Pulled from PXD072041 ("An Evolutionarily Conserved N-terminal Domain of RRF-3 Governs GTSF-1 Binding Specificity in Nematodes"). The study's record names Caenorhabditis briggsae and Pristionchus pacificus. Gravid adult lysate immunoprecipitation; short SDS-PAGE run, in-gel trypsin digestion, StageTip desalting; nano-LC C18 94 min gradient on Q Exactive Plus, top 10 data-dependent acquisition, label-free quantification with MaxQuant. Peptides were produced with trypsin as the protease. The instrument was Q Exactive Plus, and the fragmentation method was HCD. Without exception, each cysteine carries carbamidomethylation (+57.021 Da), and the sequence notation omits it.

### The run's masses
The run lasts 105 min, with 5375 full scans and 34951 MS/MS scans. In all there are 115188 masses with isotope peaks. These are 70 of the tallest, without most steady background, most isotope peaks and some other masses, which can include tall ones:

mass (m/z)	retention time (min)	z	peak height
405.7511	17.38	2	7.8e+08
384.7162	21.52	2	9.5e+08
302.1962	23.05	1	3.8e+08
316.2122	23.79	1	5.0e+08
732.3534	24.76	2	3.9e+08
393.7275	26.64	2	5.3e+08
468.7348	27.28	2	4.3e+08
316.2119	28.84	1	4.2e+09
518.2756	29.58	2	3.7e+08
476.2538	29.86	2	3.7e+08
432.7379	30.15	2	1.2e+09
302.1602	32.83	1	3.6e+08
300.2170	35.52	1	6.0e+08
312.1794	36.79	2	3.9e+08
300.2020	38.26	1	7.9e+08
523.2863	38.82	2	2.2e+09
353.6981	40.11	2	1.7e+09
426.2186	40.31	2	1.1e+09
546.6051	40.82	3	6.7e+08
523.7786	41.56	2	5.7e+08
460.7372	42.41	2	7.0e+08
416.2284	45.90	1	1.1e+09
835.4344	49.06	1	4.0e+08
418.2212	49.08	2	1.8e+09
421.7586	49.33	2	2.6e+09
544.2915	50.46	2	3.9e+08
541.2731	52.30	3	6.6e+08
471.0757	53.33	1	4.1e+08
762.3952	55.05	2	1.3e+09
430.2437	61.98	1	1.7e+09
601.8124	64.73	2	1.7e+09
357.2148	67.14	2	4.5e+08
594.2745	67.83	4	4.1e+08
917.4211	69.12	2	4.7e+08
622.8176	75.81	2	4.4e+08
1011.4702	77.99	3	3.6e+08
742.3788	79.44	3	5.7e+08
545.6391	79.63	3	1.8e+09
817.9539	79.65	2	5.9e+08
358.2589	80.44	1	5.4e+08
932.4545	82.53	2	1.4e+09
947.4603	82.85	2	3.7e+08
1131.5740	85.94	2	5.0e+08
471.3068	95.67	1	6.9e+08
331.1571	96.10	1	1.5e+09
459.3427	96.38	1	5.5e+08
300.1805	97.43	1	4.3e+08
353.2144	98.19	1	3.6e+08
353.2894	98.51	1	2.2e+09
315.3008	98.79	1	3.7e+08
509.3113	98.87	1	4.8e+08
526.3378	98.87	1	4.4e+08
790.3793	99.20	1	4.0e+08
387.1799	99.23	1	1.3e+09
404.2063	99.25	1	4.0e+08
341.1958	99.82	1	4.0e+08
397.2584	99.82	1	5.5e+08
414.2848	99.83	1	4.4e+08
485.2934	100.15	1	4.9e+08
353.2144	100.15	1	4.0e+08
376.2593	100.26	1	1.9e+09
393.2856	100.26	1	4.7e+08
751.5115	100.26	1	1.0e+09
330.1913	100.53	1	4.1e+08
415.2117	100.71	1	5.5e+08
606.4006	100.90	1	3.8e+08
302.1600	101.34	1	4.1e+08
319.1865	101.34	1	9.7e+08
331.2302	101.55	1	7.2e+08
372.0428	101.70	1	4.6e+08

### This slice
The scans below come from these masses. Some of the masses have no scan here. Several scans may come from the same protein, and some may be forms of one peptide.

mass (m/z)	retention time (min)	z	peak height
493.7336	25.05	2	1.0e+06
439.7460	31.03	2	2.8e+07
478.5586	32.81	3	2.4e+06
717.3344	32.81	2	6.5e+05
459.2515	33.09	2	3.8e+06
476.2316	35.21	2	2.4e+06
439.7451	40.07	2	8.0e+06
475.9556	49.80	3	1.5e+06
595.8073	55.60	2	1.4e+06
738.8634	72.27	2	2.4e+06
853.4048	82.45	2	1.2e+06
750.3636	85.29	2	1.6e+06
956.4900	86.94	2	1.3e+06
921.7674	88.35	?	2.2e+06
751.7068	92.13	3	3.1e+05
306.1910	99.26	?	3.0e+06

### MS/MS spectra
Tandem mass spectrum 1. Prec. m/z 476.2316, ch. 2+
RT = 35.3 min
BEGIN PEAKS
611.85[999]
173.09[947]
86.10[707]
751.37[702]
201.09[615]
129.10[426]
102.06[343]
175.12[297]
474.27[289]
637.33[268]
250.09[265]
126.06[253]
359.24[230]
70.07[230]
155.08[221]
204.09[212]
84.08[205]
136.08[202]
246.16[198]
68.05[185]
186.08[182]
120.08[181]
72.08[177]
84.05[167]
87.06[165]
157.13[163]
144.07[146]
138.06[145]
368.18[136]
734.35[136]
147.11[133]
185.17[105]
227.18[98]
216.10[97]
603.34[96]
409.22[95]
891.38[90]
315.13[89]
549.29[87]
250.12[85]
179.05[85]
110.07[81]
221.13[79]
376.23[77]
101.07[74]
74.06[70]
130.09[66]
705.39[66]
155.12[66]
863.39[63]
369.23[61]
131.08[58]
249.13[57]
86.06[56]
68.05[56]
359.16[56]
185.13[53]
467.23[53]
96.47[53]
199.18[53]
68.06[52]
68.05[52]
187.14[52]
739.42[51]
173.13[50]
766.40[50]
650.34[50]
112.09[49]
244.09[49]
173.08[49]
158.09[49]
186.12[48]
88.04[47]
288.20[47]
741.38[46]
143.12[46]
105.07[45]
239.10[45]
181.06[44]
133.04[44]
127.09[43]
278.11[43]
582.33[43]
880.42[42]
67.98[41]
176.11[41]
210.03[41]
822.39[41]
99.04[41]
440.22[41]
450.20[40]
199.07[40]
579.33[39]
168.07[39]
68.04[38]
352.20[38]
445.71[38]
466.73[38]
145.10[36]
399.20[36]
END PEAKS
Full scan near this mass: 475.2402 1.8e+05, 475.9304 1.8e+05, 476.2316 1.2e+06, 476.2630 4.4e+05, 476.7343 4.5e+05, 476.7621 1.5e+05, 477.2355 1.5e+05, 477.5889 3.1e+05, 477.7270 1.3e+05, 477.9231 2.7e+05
Assigned peaks:
y1	175.12
y2	246.16
y3	359.24
y4	474.27
y5	637.33
y6	751.37
y7	880.42
b2	201.09
b3	315.13
y1-NH3	158.09
y6-NH3	734.35
y7-NH3	863.39
a2	173.09
parent-H2O++	467.23
imm E-H2O	84.05
imm L/I	86.10
imm N	87.06
imm D	88.04
imm E	102.06
imm R-NH3	112.09
imm Y	136.08
Call: AENYDIAR [firm]
Source protein: Acyl carrier protein (WBGene00091851, A0A2A6BXU7, Pristionchus pacificus)

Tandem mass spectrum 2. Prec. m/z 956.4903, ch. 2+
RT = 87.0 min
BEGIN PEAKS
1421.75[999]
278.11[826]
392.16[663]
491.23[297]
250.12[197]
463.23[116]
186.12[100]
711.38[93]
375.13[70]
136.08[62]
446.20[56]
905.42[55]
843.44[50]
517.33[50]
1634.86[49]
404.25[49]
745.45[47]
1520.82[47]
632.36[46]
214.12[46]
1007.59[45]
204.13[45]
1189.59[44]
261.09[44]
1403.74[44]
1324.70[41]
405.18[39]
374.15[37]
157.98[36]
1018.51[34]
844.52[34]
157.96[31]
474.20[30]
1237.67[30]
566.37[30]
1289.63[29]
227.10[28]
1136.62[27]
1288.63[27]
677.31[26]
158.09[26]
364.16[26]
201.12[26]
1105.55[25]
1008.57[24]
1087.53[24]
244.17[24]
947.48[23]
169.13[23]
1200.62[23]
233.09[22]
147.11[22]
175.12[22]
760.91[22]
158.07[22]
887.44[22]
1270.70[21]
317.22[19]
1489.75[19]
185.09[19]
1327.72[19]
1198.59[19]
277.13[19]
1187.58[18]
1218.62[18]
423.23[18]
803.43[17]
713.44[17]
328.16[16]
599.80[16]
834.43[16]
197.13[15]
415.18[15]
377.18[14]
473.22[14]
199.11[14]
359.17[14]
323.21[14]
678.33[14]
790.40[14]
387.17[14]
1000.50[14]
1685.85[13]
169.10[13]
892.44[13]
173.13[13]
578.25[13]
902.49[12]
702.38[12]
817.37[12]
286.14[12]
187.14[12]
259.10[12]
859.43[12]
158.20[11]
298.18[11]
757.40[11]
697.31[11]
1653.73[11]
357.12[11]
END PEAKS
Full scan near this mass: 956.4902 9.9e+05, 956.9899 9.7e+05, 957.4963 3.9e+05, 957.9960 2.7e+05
Assigned peaks:
y1	147.11
y2	204.13
y3	317.22
y4	404.25
y5	517.33
y6	632.36
y7	745.45
y9	1007.59
y10	1136.62
y11	1237.67
y12	1324.70
y13	1421.75
y13++	711.38
y14	1520.82
y14++	760.91
y15	1634.86
b2	278.11
b3	392.16
b4	491.23
y2-H2O	186.12
y13-H2O	1403.74
y13-H2O++	702.38
b2-NH3	261.09
b3-H2O	374.15
b3-NH3	375.13
b4-H2O	473.22
b4-NH3	474.20
a2	250.12
a3	364.16
a4	463.23
parent-H2O++	947.48
int(VP-CO)	169.13
int(LS-CO)	173.13
int(PS)	185.09
int(VP)	197.13
int(LS)	201.12
int(NV)	214.12
int(PST)	286.14
int(YNV)	377.18
int(PSTE)	415.18
int(PSTEY)	578.25
int(PSTEYV)	677.31
imm Y	136.08
Call: NYNVPSTEYVLDLSLGK [firm]
Source protein: Asp-1 (WBGene00278598, A0A454XVH1, Pristionchus pacificus)

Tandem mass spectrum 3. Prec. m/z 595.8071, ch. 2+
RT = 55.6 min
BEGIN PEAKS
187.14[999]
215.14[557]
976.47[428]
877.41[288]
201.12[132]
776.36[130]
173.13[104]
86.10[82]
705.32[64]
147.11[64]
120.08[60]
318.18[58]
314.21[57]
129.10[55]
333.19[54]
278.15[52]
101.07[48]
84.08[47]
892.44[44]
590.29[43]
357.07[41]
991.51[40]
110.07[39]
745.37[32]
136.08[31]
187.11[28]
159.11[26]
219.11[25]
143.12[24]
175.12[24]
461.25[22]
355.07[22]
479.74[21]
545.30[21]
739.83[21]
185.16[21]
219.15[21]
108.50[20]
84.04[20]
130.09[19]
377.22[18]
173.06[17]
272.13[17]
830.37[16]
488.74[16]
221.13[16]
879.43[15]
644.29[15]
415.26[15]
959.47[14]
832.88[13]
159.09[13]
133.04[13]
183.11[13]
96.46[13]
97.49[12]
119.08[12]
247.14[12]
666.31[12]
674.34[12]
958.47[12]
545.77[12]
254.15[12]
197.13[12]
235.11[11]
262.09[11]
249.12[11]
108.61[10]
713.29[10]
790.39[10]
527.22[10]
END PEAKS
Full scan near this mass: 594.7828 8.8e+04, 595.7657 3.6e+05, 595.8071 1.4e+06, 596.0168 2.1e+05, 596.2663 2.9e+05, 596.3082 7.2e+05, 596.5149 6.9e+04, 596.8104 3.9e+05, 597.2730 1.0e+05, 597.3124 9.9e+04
Assigned peaks:
y1	147.11
y2	333.19
y3	461.25
y4	590.29
y5	705.32
y6	776.36
y7	877.41
y8	976.47
y8++	488.74
b2	215.14
b3	314.21
b4	415.26
y1-H2O	129.10
y1-NH3	130.09
y8-H2O++	479.74
b2-H2O	197.13
a2	187.14
int(VT-CO)	173.13
int(VT-H2O)	183.11
int(VT)	201.12
imm E-H2O	84.04
imm K-NH3	84.08
imm L/I	86.10
imm Q	101.07
imm W	159.09
Call: TIVTADEQWK [firm]
Source protein: Acyl carrier protein (WBGene00091851, A0A2A6BXU7, Pristionchus pacificus)

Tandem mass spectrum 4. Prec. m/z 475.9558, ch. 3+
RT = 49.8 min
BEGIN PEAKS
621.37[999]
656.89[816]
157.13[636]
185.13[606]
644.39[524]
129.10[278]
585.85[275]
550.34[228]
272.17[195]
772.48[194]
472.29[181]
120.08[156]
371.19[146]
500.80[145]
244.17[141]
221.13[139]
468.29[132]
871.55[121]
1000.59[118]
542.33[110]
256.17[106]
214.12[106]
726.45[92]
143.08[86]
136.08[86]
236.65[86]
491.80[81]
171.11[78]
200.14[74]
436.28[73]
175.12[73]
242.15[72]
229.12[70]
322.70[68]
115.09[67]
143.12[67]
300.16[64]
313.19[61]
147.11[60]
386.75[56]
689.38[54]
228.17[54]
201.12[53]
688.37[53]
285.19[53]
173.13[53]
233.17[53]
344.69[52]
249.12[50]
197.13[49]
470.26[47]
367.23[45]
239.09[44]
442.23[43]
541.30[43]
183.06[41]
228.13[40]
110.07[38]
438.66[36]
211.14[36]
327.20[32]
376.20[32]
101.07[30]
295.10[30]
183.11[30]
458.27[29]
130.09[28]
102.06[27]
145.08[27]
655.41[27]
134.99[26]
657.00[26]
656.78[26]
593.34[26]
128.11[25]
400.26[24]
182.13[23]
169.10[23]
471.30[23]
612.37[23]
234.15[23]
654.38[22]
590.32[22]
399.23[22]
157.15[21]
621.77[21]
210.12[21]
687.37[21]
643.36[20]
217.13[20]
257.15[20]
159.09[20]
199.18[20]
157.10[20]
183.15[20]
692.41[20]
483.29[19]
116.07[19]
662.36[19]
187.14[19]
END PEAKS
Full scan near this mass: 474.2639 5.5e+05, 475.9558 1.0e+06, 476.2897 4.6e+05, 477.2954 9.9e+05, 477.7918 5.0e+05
Assigned peaks:
y1	175.12
y2	272.17
y3	400.26
y5	644.39
y5++	322.70
y6	772.48
y6++	386.75
y7	871.55
y7++	436.28
y8	1000.59
y8++	500.80
y9++	550.34
y10++	585.85
y11++	621.37
y12++	656.89
b2	185.13
b3	256.17
b4	327.20
b7	654.38
y8-H2O++	491.80
y11-H2O++	612.37
a2	157.13
a3	228.17
int(AA-CO)	115.09
int(AA)	143.08
int(AV-CO)	143.12
int(AV)	171.11
int(VE-CO)	201.12
int(AAA)	214.12
int(VE)	229.12
int(AAV)	242.15
int(AVE)	300.16
int(AAAV)	313.19
int(AAVE)	371.19
int(AVEV)	399.23
int(VKPF)	472.29
imm E	102.06
imm F	120.08
Call: IAAAVEVKPFKPR [firm]
Source protein: Acyl carrier protein (WBGene00091851, A0A2A6BXU7, Pristionchus pacificus)

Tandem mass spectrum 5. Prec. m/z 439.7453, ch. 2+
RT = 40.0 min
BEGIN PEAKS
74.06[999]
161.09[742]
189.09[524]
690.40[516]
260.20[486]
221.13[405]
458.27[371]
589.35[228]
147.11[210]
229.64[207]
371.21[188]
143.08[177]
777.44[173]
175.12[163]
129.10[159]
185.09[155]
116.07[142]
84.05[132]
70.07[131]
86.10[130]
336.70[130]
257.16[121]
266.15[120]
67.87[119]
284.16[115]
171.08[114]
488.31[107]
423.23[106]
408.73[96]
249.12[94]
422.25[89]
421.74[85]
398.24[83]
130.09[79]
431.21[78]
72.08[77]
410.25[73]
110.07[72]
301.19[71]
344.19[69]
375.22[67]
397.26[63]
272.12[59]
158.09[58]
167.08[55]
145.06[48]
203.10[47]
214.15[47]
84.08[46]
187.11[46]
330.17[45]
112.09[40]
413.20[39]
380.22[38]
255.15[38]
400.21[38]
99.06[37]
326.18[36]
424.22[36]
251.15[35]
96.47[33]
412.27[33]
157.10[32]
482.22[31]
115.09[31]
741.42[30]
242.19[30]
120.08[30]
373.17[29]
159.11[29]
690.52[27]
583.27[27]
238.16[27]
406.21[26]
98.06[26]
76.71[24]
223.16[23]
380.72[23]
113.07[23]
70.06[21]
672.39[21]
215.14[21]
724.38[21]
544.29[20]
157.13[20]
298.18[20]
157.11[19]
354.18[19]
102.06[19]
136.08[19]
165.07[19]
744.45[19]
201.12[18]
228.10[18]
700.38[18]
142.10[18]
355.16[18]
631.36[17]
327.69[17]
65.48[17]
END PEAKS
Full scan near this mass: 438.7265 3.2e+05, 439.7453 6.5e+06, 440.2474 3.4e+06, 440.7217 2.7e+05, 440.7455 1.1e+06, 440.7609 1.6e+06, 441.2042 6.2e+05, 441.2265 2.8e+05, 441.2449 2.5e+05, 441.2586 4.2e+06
Assigned peaks:
y1	147.11
y2	260.20
y6	690.40
y7	777.44
b2	189.09
b4	431.21
y1-H2O	129.10
y1-NH3	130.09
y2-H2O	242.19
y6-H2O	672.39
y6-H2O++	336.70
b2-H2O	171.08
b3-H2O	284.16
b4-H2O	413.20
a1	74.06
a2	161.09
int(SI)	201.12
int(SIE)	330.17
imm E-H2O	84.05
imm K-NH3	84.08
imm L/I	86.10
imm E	102.06
Call: TSIETSLK [fair]
Source protein: Protein CBR-DHC-3 (dhc-3, A8X944, Caenorhabditis briggsae), if the peptide is right

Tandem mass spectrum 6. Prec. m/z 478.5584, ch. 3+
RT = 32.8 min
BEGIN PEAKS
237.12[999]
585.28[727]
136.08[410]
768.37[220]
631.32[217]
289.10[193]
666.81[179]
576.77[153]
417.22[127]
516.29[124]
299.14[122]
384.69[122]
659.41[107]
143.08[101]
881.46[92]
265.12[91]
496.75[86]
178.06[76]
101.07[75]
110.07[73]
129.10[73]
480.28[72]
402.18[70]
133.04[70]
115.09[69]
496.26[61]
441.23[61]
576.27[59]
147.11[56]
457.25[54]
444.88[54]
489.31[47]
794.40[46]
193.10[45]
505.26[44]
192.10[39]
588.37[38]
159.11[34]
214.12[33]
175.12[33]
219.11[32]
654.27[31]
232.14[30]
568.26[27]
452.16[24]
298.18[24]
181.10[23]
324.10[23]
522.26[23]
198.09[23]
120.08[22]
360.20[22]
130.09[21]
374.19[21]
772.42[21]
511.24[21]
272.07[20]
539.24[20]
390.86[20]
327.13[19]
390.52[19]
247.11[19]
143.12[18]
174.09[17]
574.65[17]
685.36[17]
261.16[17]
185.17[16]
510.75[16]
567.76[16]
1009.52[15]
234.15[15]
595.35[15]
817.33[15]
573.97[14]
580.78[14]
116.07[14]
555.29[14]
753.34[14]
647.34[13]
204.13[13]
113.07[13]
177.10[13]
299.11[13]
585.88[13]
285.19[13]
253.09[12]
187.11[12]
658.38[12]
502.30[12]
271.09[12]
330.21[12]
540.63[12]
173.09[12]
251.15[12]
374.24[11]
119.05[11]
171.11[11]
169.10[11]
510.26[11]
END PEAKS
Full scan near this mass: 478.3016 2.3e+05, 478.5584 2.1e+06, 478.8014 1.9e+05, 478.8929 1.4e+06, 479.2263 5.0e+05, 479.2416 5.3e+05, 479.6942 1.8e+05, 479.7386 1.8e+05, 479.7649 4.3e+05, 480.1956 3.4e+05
Assigned peaks:
y1	175.12
y2	232.14
y3	360.20
y4	417.22
y5	516.29
y6	631.32
y7	768.37
y7++	384.69
y8	881.46
y8++	441.23
y9	1009.52
y9++	505.26
y10++	585.28
y10+++	390.52
y11++	666.81
y11+++	444.88
b2	265.12
b6++	402.18
y9-H2O++	496.26
y9-NH3++	496.75
y10-H2O++	576.27
y10-NH3++	576.77
b2-H2O	247.11
a2	237.12
int(IH)	251.15
int(HD)	253.09
int(CQ)	289.10
int(YC)	324.10
int(YCQ)	452.16
int(CQIH)	539.24
imm Q	101.07
imm H	110.07
imm C(cam)	133.04
imm Y	136.08
y10+++ 13C	390.86
Call: TYCQIHDVGQGR [firm]
Source protein: Asp-1 (WBGene00278598, A0A454XVH1, Pristionchus pacificus)

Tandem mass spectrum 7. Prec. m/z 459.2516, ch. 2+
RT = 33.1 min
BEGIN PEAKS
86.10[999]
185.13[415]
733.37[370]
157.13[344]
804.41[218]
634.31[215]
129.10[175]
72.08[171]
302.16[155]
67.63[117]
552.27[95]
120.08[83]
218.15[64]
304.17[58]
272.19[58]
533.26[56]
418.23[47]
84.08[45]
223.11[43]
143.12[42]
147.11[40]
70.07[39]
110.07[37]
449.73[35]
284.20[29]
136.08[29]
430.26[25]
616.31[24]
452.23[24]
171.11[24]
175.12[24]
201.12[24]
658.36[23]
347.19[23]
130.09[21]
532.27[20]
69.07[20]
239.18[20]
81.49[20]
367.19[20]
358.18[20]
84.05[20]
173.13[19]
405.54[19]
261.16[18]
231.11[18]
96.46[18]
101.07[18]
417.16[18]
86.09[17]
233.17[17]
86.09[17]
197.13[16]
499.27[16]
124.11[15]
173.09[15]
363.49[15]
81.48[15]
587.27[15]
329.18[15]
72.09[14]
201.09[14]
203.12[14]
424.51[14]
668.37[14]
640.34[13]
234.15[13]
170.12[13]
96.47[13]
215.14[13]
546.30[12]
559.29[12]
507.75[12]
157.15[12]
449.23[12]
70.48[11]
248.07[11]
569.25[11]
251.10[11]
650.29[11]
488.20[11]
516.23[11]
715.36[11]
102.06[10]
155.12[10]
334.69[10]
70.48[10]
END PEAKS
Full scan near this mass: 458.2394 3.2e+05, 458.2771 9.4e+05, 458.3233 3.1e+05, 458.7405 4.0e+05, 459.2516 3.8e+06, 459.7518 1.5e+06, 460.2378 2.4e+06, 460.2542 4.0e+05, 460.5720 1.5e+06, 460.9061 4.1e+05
Assigned peaks:
y1	147.11
y2	218.15
y3	347.19
y4	418.23
y5	533.26
y6	634.31
y7	733.37
y7++	367.19
y8	804.41
b2	185.13
b3	284.20
y1-H2O	129.10
y1-NH3	130.09
y2-NH3	201.12
y3-H2O	329.18
y5-NH3	516.23
y7-H2O++	358.18
a2	157.13
int(AV-CO)	143.12
int(AV)	171.11
int(AE-CO)	173.09
int(AE)	201.09
int(TDAE)	417.16
imm V	72.08
imm E-H2O	84.05
imm K-NH3	84.08
imm L/I	86.10
imm E	102.06
Call: IAVTDAEAK [firm]
Source protein: Acyl carrier protein (WBGene00091851, A0A2A6BXU7, Pristionchus pacificus)

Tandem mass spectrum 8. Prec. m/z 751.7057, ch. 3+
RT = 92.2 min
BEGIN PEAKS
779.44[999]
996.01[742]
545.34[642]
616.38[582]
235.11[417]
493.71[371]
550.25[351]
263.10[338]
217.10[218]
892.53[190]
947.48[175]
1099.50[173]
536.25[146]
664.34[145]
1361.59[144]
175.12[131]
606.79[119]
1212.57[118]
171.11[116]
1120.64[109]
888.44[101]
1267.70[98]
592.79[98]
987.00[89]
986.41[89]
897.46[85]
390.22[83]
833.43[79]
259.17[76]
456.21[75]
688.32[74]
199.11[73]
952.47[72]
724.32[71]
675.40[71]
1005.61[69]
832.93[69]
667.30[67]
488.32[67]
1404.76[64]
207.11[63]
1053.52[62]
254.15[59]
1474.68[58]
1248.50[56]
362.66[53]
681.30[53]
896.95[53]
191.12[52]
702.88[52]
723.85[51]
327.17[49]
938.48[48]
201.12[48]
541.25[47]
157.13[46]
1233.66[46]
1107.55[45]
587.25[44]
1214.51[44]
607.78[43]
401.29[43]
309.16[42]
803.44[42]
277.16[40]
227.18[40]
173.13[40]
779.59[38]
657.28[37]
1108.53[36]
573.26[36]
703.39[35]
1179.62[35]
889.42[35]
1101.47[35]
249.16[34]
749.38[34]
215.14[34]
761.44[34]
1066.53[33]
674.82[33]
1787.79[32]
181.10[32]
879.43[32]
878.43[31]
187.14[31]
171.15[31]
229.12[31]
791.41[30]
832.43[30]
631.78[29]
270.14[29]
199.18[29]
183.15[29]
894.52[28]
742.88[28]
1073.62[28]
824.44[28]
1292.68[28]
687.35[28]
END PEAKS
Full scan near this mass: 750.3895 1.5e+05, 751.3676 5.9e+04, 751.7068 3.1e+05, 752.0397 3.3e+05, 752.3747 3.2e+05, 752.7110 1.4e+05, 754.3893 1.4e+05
Assigned peaks:
y1	175.12
y3	401.29
y4	488.32
y5	545.34
y6	616.38
y7	779.44
y7++	390.22
y8	892.53
y9	1005.61
y10	1120.64
y11	1267.70
y12	1404.76
y14++	832.93
y15++	896.95
y16++	947.48
y17++	996.01
y17+++	664.34
y18++	1053.52
b2	263.10
b8	986.41
b8++	493.71
b10	1248.50
b11	1361.59
b11++	681.30
b12	1474.68
y7-H2O	761.44
y15-NH3++	888.44
y16-H2O++	938.48
y17-H2O++	987.00
a2	235.11
int(PT-CO)	171.11
int(SI-CO)	173.13
int(PT-H2O)	181.10
int(PT)	199.11
int(LI-CO)	199.18
int(SI)	201.12
int(LI)	227.18
int(DL)	229.12
int(IY-CO)	249.16
int(IY)	277.16
int(PTQ-H2O)	309.16
int(PTQ)	327.17
int(PTQE)	456.21
int(PTQEM)	587.25
y14++ 13C	833.43
y15++ 13C	897.46
Call: FDPTQEMHFDLIYAGSILR [firm]
Source protein: Acyl carrier protein (WBGene00091851, A0A2A6BXU7, Pristionchus pacificus)

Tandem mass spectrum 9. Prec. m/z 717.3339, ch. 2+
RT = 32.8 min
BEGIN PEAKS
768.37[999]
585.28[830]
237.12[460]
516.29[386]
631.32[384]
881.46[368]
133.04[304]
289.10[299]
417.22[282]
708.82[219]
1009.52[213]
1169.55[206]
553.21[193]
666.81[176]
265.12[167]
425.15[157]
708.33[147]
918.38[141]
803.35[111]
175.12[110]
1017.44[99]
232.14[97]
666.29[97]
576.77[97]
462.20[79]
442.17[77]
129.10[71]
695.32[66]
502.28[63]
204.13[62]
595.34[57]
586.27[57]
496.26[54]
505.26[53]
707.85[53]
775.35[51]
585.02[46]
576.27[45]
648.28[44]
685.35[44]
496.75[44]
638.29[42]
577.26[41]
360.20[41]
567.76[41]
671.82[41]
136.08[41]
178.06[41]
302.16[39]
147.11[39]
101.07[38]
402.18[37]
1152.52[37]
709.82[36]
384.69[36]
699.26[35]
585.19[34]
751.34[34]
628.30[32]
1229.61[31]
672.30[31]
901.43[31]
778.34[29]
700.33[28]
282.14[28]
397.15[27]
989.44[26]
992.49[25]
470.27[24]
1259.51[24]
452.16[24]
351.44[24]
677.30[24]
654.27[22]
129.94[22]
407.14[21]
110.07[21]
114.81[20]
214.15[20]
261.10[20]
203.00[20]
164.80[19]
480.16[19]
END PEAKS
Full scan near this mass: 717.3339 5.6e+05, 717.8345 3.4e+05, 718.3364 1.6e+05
The same neutral mass as scan 6, at another charge and at about the same time. Recurring here: scan 6's y6, y7, y7++, y8, y9, y9++, y10++ and y11++.
Assigned peaks:
y1	175.12
y2	232.14
y3	360.20
y4	417.22
y5	516.29
y6	631.32
y7	768.37
y7++	384.69
y8	881.46
y9	1009.52
y9++	505.26
y10	1169.55
y10++	585.28
y11++	666.81
b2	265.12
b3	425.15
b4	553.21
b5	666.29
b6	803.35
b6++	402.18
b7	918.38
b8	1017.44
y7-NH3	751.34
y9-NH3	992.49
y9-H2O++	496.26
y9-NH3++	496.75
y10-NH3	1152.52
y10-H2O++	576.27
y10-NH3++	576.77
b3-H2O	407.14
b5-H2O	648.28
a2	237.12
a3	397.15
a5	638.29
parent-H2O++	708.33
parent-NH3++	708.82
int(CQ-CO)	261.10
int(CQ)	289.10
int(YCQ)	452.16
imm Q	101.07
imm H	110.07
imm C(cam)	133.04
imm Y	136.08
Call: TYCQIHDVGQGR [firm]
Source protein: Asp-1 (WBGene00278598, A0A454XVH1, Pristionchus pacificus)

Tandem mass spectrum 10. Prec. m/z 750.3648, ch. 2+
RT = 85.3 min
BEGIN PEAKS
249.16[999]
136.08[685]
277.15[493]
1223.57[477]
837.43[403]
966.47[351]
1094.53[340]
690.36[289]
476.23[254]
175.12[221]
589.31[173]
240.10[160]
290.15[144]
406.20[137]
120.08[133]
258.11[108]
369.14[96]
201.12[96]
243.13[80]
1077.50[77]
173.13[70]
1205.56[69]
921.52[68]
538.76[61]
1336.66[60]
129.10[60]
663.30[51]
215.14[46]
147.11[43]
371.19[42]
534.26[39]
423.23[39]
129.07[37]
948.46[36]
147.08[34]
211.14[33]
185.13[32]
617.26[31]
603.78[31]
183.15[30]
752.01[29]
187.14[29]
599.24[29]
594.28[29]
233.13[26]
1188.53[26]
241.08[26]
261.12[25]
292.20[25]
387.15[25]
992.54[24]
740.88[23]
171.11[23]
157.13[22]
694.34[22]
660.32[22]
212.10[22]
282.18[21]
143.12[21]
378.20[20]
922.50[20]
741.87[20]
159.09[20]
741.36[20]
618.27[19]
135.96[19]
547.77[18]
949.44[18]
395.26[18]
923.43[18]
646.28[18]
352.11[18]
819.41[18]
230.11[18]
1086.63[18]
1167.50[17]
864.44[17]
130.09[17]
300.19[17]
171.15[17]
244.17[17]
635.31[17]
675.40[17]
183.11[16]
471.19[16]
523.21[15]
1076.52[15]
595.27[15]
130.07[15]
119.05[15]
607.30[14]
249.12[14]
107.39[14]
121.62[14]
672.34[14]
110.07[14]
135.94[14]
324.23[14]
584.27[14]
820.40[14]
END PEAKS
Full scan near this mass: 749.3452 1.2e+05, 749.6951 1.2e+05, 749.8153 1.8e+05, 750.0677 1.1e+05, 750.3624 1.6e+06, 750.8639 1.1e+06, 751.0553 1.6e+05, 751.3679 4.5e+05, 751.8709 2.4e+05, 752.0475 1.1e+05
Assigned peaks:
y1	175.12
y2	290.15
y3	476.23
y4	589.31
y5	690.36
y6	837.43
y7	966.47
y8	1094.53
y8++	547.77
y9	1223.57
y10	1336.66
b2	277.15
b3	406.20
b4	534.26
b5	663.30
y5-H2O	672.34
y6-H2O	819.41
y6-NH3	820.40
y7-H2O	948.46
y7-NH3	949.44
y8-H2O	1076.52
y8-NH3	1077.50
y8-H2O++	538.76
y9-H2O	1205.56
y9-NH3++	603.78
y10-NH3++	660.32
b5-NH3	646.28
a2	249.16
a3	378.20
parent-H2O++	741.36
int(TL-CO)	187.14
int(TL)	215.14
int(EQ-CO)	230.11
int(EQ-H2O)	240.10
int(LE)	243.13
int(EQ)	258.11
int(EQE-H2O)	369.14
int(LEQ)	371.19
int(EQE)	387.15
imm F	120.08
imm Y	136.08
imm W	159.09
parent-H2O++ 13C	741.87
Call: YLEQEFTLWDR [firm]
Source protein: Acyl carrier protein (WBGene00091851, A0A2A6BXU7, Pristionchus pacificus)

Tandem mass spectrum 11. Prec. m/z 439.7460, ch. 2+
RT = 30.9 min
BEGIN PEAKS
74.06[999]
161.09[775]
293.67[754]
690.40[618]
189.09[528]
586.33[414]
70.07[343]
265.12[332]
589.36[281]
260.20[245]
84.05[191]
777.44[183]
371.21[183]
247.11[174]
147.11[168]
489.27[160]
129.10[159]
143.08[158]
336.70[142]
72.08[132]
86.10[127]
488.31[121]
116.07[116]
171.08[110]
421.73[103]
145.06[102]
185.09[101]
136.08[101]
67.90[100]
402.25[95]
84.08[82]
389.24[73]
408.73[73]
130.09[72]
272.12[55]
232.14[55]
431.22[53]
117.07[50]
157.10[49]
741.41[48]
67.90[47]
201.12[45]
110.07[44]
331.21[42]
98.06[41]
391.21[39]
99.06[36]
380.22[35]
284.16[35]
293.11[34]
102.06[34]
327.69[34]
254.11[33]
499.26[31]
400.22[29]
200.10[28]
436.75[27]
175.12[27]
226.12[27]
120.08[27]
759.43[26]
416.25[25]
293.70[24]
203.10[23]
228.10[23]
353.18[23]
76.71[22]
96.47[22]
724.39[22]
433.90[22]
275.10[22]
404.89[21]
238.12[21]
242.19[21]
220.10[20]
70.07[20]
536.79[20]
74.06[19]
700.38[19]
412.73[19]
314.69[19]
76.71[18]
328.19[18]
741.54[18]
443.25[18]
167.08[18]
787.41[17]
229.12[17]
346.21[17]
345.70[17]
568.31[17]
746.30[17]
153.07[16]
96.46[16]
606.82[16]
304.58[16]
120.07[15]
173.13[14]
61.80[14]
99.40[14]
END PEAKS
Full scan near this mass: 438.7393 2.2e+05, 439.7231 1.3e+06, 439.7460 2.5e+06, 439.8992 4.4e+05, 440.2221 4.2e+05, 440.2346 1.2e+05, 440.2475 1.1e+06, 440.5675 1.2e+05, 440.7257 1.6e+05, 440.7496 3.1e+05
Assigned peaks:
y1	147.11
y2	260.20
y6	690.40
y6++	345.70
y7	777.44
b2	189.09
b4	431.22
y1-H2O	129.10
y1-NH3	130.09
y2-H2O	242.19
y6-H2O++	336.70
y7-H2O	759.43
y7-H2O++	380.22
b2-H2O	171.08
b3-H2O	284.16
a1	74.06
a2	161.09
int(SI-CO)	173.13
int(SI)	201.12
imm E-H2O	84.05
imm K-NH3	84.08
imm L/I	86.10
imm E	102.06
Call: TSIETSLK [tentative]
Source protein: Protein CBR-DHC-3 (dhc-3, A8X944, Caenorhabditis briggsae), if the peptide is right

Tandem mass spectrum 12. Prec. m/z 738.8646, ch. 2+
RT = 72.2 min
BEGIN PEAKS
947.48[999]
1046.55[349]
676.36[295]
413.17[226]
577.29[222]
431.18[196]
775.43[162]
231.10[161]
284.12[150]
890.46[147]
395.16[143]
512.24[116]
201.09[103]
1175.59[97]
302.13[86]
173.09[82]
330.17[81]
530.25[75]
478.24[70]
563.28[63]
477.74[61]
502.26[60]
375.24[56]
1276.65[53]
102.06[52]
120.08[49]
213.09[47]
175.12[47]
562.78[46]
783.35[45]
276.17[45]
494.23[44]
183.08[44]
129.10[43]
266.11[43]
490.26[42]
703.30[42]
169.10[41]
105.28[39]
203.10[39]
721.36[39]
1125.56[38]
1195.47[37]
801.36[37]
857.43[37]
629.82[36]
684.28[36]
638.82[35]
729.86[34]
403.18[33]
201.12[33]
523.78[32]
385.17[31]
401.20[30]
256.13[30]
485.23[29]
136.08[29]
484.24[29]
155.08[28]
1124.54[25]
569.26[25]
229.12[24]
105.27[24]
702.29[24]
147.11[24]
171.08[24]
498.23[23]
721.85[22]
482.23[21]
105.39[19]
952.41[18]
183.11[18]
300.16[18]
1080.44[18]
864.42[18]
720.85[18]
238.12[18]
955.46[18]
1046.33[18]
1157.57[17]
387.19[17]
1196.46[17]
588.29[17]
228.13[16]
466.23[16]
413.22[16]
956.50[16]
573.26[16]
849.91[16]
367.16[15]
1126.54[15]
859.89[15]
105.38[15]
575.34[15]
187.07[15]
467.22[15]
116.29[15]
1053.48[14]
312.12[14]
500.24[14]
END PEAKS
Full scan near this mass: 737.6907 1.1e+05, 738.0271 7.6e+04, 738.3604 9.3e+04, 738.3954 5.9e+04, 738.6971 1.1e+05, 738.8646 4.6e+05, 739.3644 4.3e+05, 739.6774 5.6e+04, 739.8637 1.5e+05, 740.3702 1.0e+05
Assigned peaks:
y1	175.12
y2	276.17
y3	375.24
y4	490.26
y5	577.29
y6	676.36
y7	775.43
y8	890.46
y9	947.48
y10	1046.55
y10++	523.78
y11	1175.59
y11++	588.29
y12	1276.65
y12++	638.82
b2	201.09
b3	302.13
b4	431.18
b5	530.25
b7	702.29
b8	801.36
y11-H2O	1157.57
y12-H2O++	629.82
b2-H2O	183.08
b3-H2O	284.12
b4-H2O	413.17
b5-H2O	512.24
b6-H2O	569.26
b7-H2O	684.28
b8-H2O	783.35
a1	102.06
a2	173.09
a4	403.18
parent-H2O++	729.86
int(VT-H2O)	183.11
int(VT)	201.12
int(TE-CO)	203.10
int(TE-H2O)	213.09
int(EV)	229.12
int(TE)	231.10
int(TEV)	330.17
int(TEVG)	387.19
int(ATEV)	401.20
Call: EATEVGDVVSDVTR [firm]
Source protein: Acyl carrier protein (WBGene00091851, A0A2A6BXU7, Pristionchus pacificus)

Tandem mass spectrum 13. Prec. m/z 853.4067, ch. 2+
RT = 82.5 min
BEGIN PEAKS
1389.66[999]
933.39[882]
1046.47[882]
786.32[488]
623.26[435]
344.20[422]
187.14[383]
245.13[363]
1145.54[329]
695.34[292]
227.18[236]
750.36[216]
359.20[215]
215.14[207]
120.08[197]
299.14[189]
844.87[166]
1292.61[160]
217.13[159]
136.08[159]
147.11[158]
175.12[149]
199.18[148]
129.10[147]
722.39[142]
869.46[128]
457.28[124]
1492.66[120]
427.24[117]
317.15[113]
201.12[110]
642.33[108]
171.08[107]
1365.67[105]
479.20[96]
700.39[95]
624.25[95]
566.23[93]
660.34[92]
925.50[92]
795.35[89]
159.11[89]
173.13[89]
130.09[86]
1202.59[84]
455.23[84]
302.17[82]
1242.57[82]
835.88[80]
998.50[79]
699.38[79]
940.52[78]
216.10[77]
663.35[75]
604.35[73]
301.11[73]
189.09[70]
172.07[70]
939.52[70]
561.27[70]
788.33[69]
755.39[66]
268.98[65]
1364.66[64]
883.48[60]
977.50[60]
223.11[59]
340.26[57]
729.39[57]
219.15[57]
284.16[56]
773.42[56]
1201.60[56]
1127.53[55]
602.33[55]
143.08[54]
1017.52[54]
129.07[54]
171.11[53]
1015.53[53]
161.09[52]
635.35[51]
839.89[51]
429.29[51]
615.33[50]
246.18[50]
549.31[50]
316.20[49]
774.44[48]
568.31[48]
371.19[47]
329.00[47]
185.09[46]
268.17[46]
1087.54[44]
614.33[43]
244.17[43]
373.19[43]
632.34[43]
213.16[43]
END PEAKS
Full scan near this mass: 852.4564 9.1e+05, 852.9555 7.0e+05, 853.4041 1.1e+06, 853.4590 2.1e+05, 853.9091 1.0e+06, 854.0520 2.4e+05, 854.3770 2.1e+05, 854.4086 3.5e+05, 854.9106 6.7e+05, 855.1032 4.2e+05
Assigned peaks:
y1	175.12
y4	479.20
y5	566.23
y6	623.26
y7	786.32
y8	933.39
y9	1046.47
y10	1145.54
y11	1292.61
y12	1389.66
y12++	695.34
b2	189.09
b3	317.15
b5	561.27
b6	660.34
b7	773.42
y10-H2O	1127.53
y13-H2O++	750.36
b2-H2O	171.08
b3-H2O	299.14
b6-H2O	642.33
a2	161.09
a6	632.34
int(VI)	213.16
int(SQ)	216.10
int(PF-CO)	217.13
int(PF)	245.13
int(PFV)	344.20
int(QPF)	373.19
int(PFVI)	457.28
int(PFVIF)	604.35
imm F	120.08
imm Y	136.08
Call: TSQPFVIFYGSGSCR [firm]
Source protein: Asp-1 (WBGene00278598, A0A454XVH1, Pristionchus pacificus)

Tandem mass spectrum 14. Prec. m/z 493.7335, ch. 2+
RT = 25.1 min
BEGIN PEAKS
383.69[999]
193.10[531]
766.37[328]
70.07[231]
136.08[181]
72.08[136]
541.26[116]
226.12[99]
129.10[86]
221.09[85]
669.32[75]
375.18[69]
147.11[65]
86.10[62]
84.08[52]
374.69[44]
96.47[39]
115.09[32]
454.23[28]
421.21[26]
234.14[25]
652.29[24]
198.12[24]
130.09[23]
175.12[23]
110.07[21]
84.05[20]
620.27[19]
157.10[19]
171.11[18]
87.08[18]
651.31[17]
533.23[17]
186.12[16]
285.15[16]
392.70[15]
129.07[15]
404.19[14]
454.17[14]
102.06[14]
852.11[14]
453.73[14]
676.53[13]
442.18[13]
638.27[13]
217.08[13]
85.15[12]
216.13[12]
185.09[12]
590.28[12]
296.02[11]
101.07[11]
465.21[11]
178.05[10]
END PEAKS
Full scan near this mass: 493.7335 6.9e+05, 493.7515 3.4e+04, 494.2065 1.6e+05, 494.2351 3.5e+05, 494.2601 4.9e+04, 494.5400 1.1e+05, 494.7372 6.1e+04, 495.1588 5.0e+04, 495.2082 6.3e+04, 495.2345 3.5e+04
Assigned peaks:
y1	147.11
y2	234.14
y4	454.23
y5	541.26
y6	669.32
y7	766.37
y7++	383.69
b2	221.09
b5	533.23
y1-H2O	129.10
y1-NH3	130.09
y2-H2O	216.13
y6-H2O	651.31
y6-NH3	652.29
y7-H2O++	374.69
y7-NH3++	375.18
a2	193.10
int(PQ-CO)	198.12
int(PQ)	226.12
int(PQSGYS)	620.27
imm P	70.07
imm Q-NH3	84.05
imm K-NH3	84.08
imm Q	101.07
imm Y	136.08
Call: GYPQSGYSK [firm]
Source protein: Asp-1 (WBGene00278598, A0A454XVH1, Pristionchus pacificus)

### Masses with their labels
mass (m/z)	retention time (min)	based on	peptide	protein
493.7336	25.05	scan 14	GYPQSGYSK	Asp-1 (A0A454XVH1)
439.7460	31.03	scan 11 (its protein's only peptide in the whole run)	TSIETSLK (uncertain)	dhc-3, if the peptide is right (rests on one peptide)
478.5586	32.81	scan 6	TYCQIHDVGQGR	Asp-1 (A0A454XVH1)
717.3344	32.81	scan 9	TYCQIHDVGQGR	Asp-1 (A0A454XVH1)
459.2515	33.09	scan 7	IAVTDAEAK	Acyl carrier protein (A0A2A6BXU7)
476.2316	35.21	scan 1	AENYDIAR	Acyl carrier protein (A0A2A6BXU7)
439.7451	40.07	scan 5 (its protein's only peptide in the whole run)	TSIETSLK (uncertain)	dhc-3, if the peptide is right (rests on one peptide)
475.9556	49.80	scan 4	IAAAVEVKPFKPR	Acyl carrier protein (A0A2A6BXU7)
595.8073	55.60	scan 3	TIVTADEQWK	Acyl carrier protein (A0A2A6BXU7)
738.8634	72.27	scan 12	EATEVGDVVSDVTR	Acyl carrier protein (A0A2A6BXU7)
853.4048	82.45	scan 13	TSQPFVIFYGSGSCR	Asp-1 (A0A454XVH1)
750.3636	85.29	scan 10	YLEQEFTLWDR	Acyl carrier protein (A0A2A6BXU7)
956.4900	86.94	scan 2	NYNVPSTEYVLDLSLGK	Asp-1 (A0A454XVH1)
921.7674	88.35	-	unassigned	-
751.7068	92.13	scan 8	FDPTQEMHFDLIYAGSILR	Acyl carrier protein (A0A2A6BXU7)
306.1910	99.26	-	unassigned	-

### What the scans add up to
- Scans 1, 3, 4, 7, 8, 10 and 12: 7 peptides of Acyl carrier protein (WBGene00091851, A0A2A6BXU7, Pristionchus pacificus). These scans cover residues 3664-3682, 3700-3712, 3717-3725, 3784-3791, 3826-3835, 3868-3878 and 3926-3939 of its 4023 residues.
- Scans 2, 6, 9, 13 and 14: 4 peptides of Asp-1 (WBGene00278598, A0A454XVH1, Pristionchus pacificus). These scans cover residues 111-119, 133-147, 331-347 and 375-386 of its 397 residues.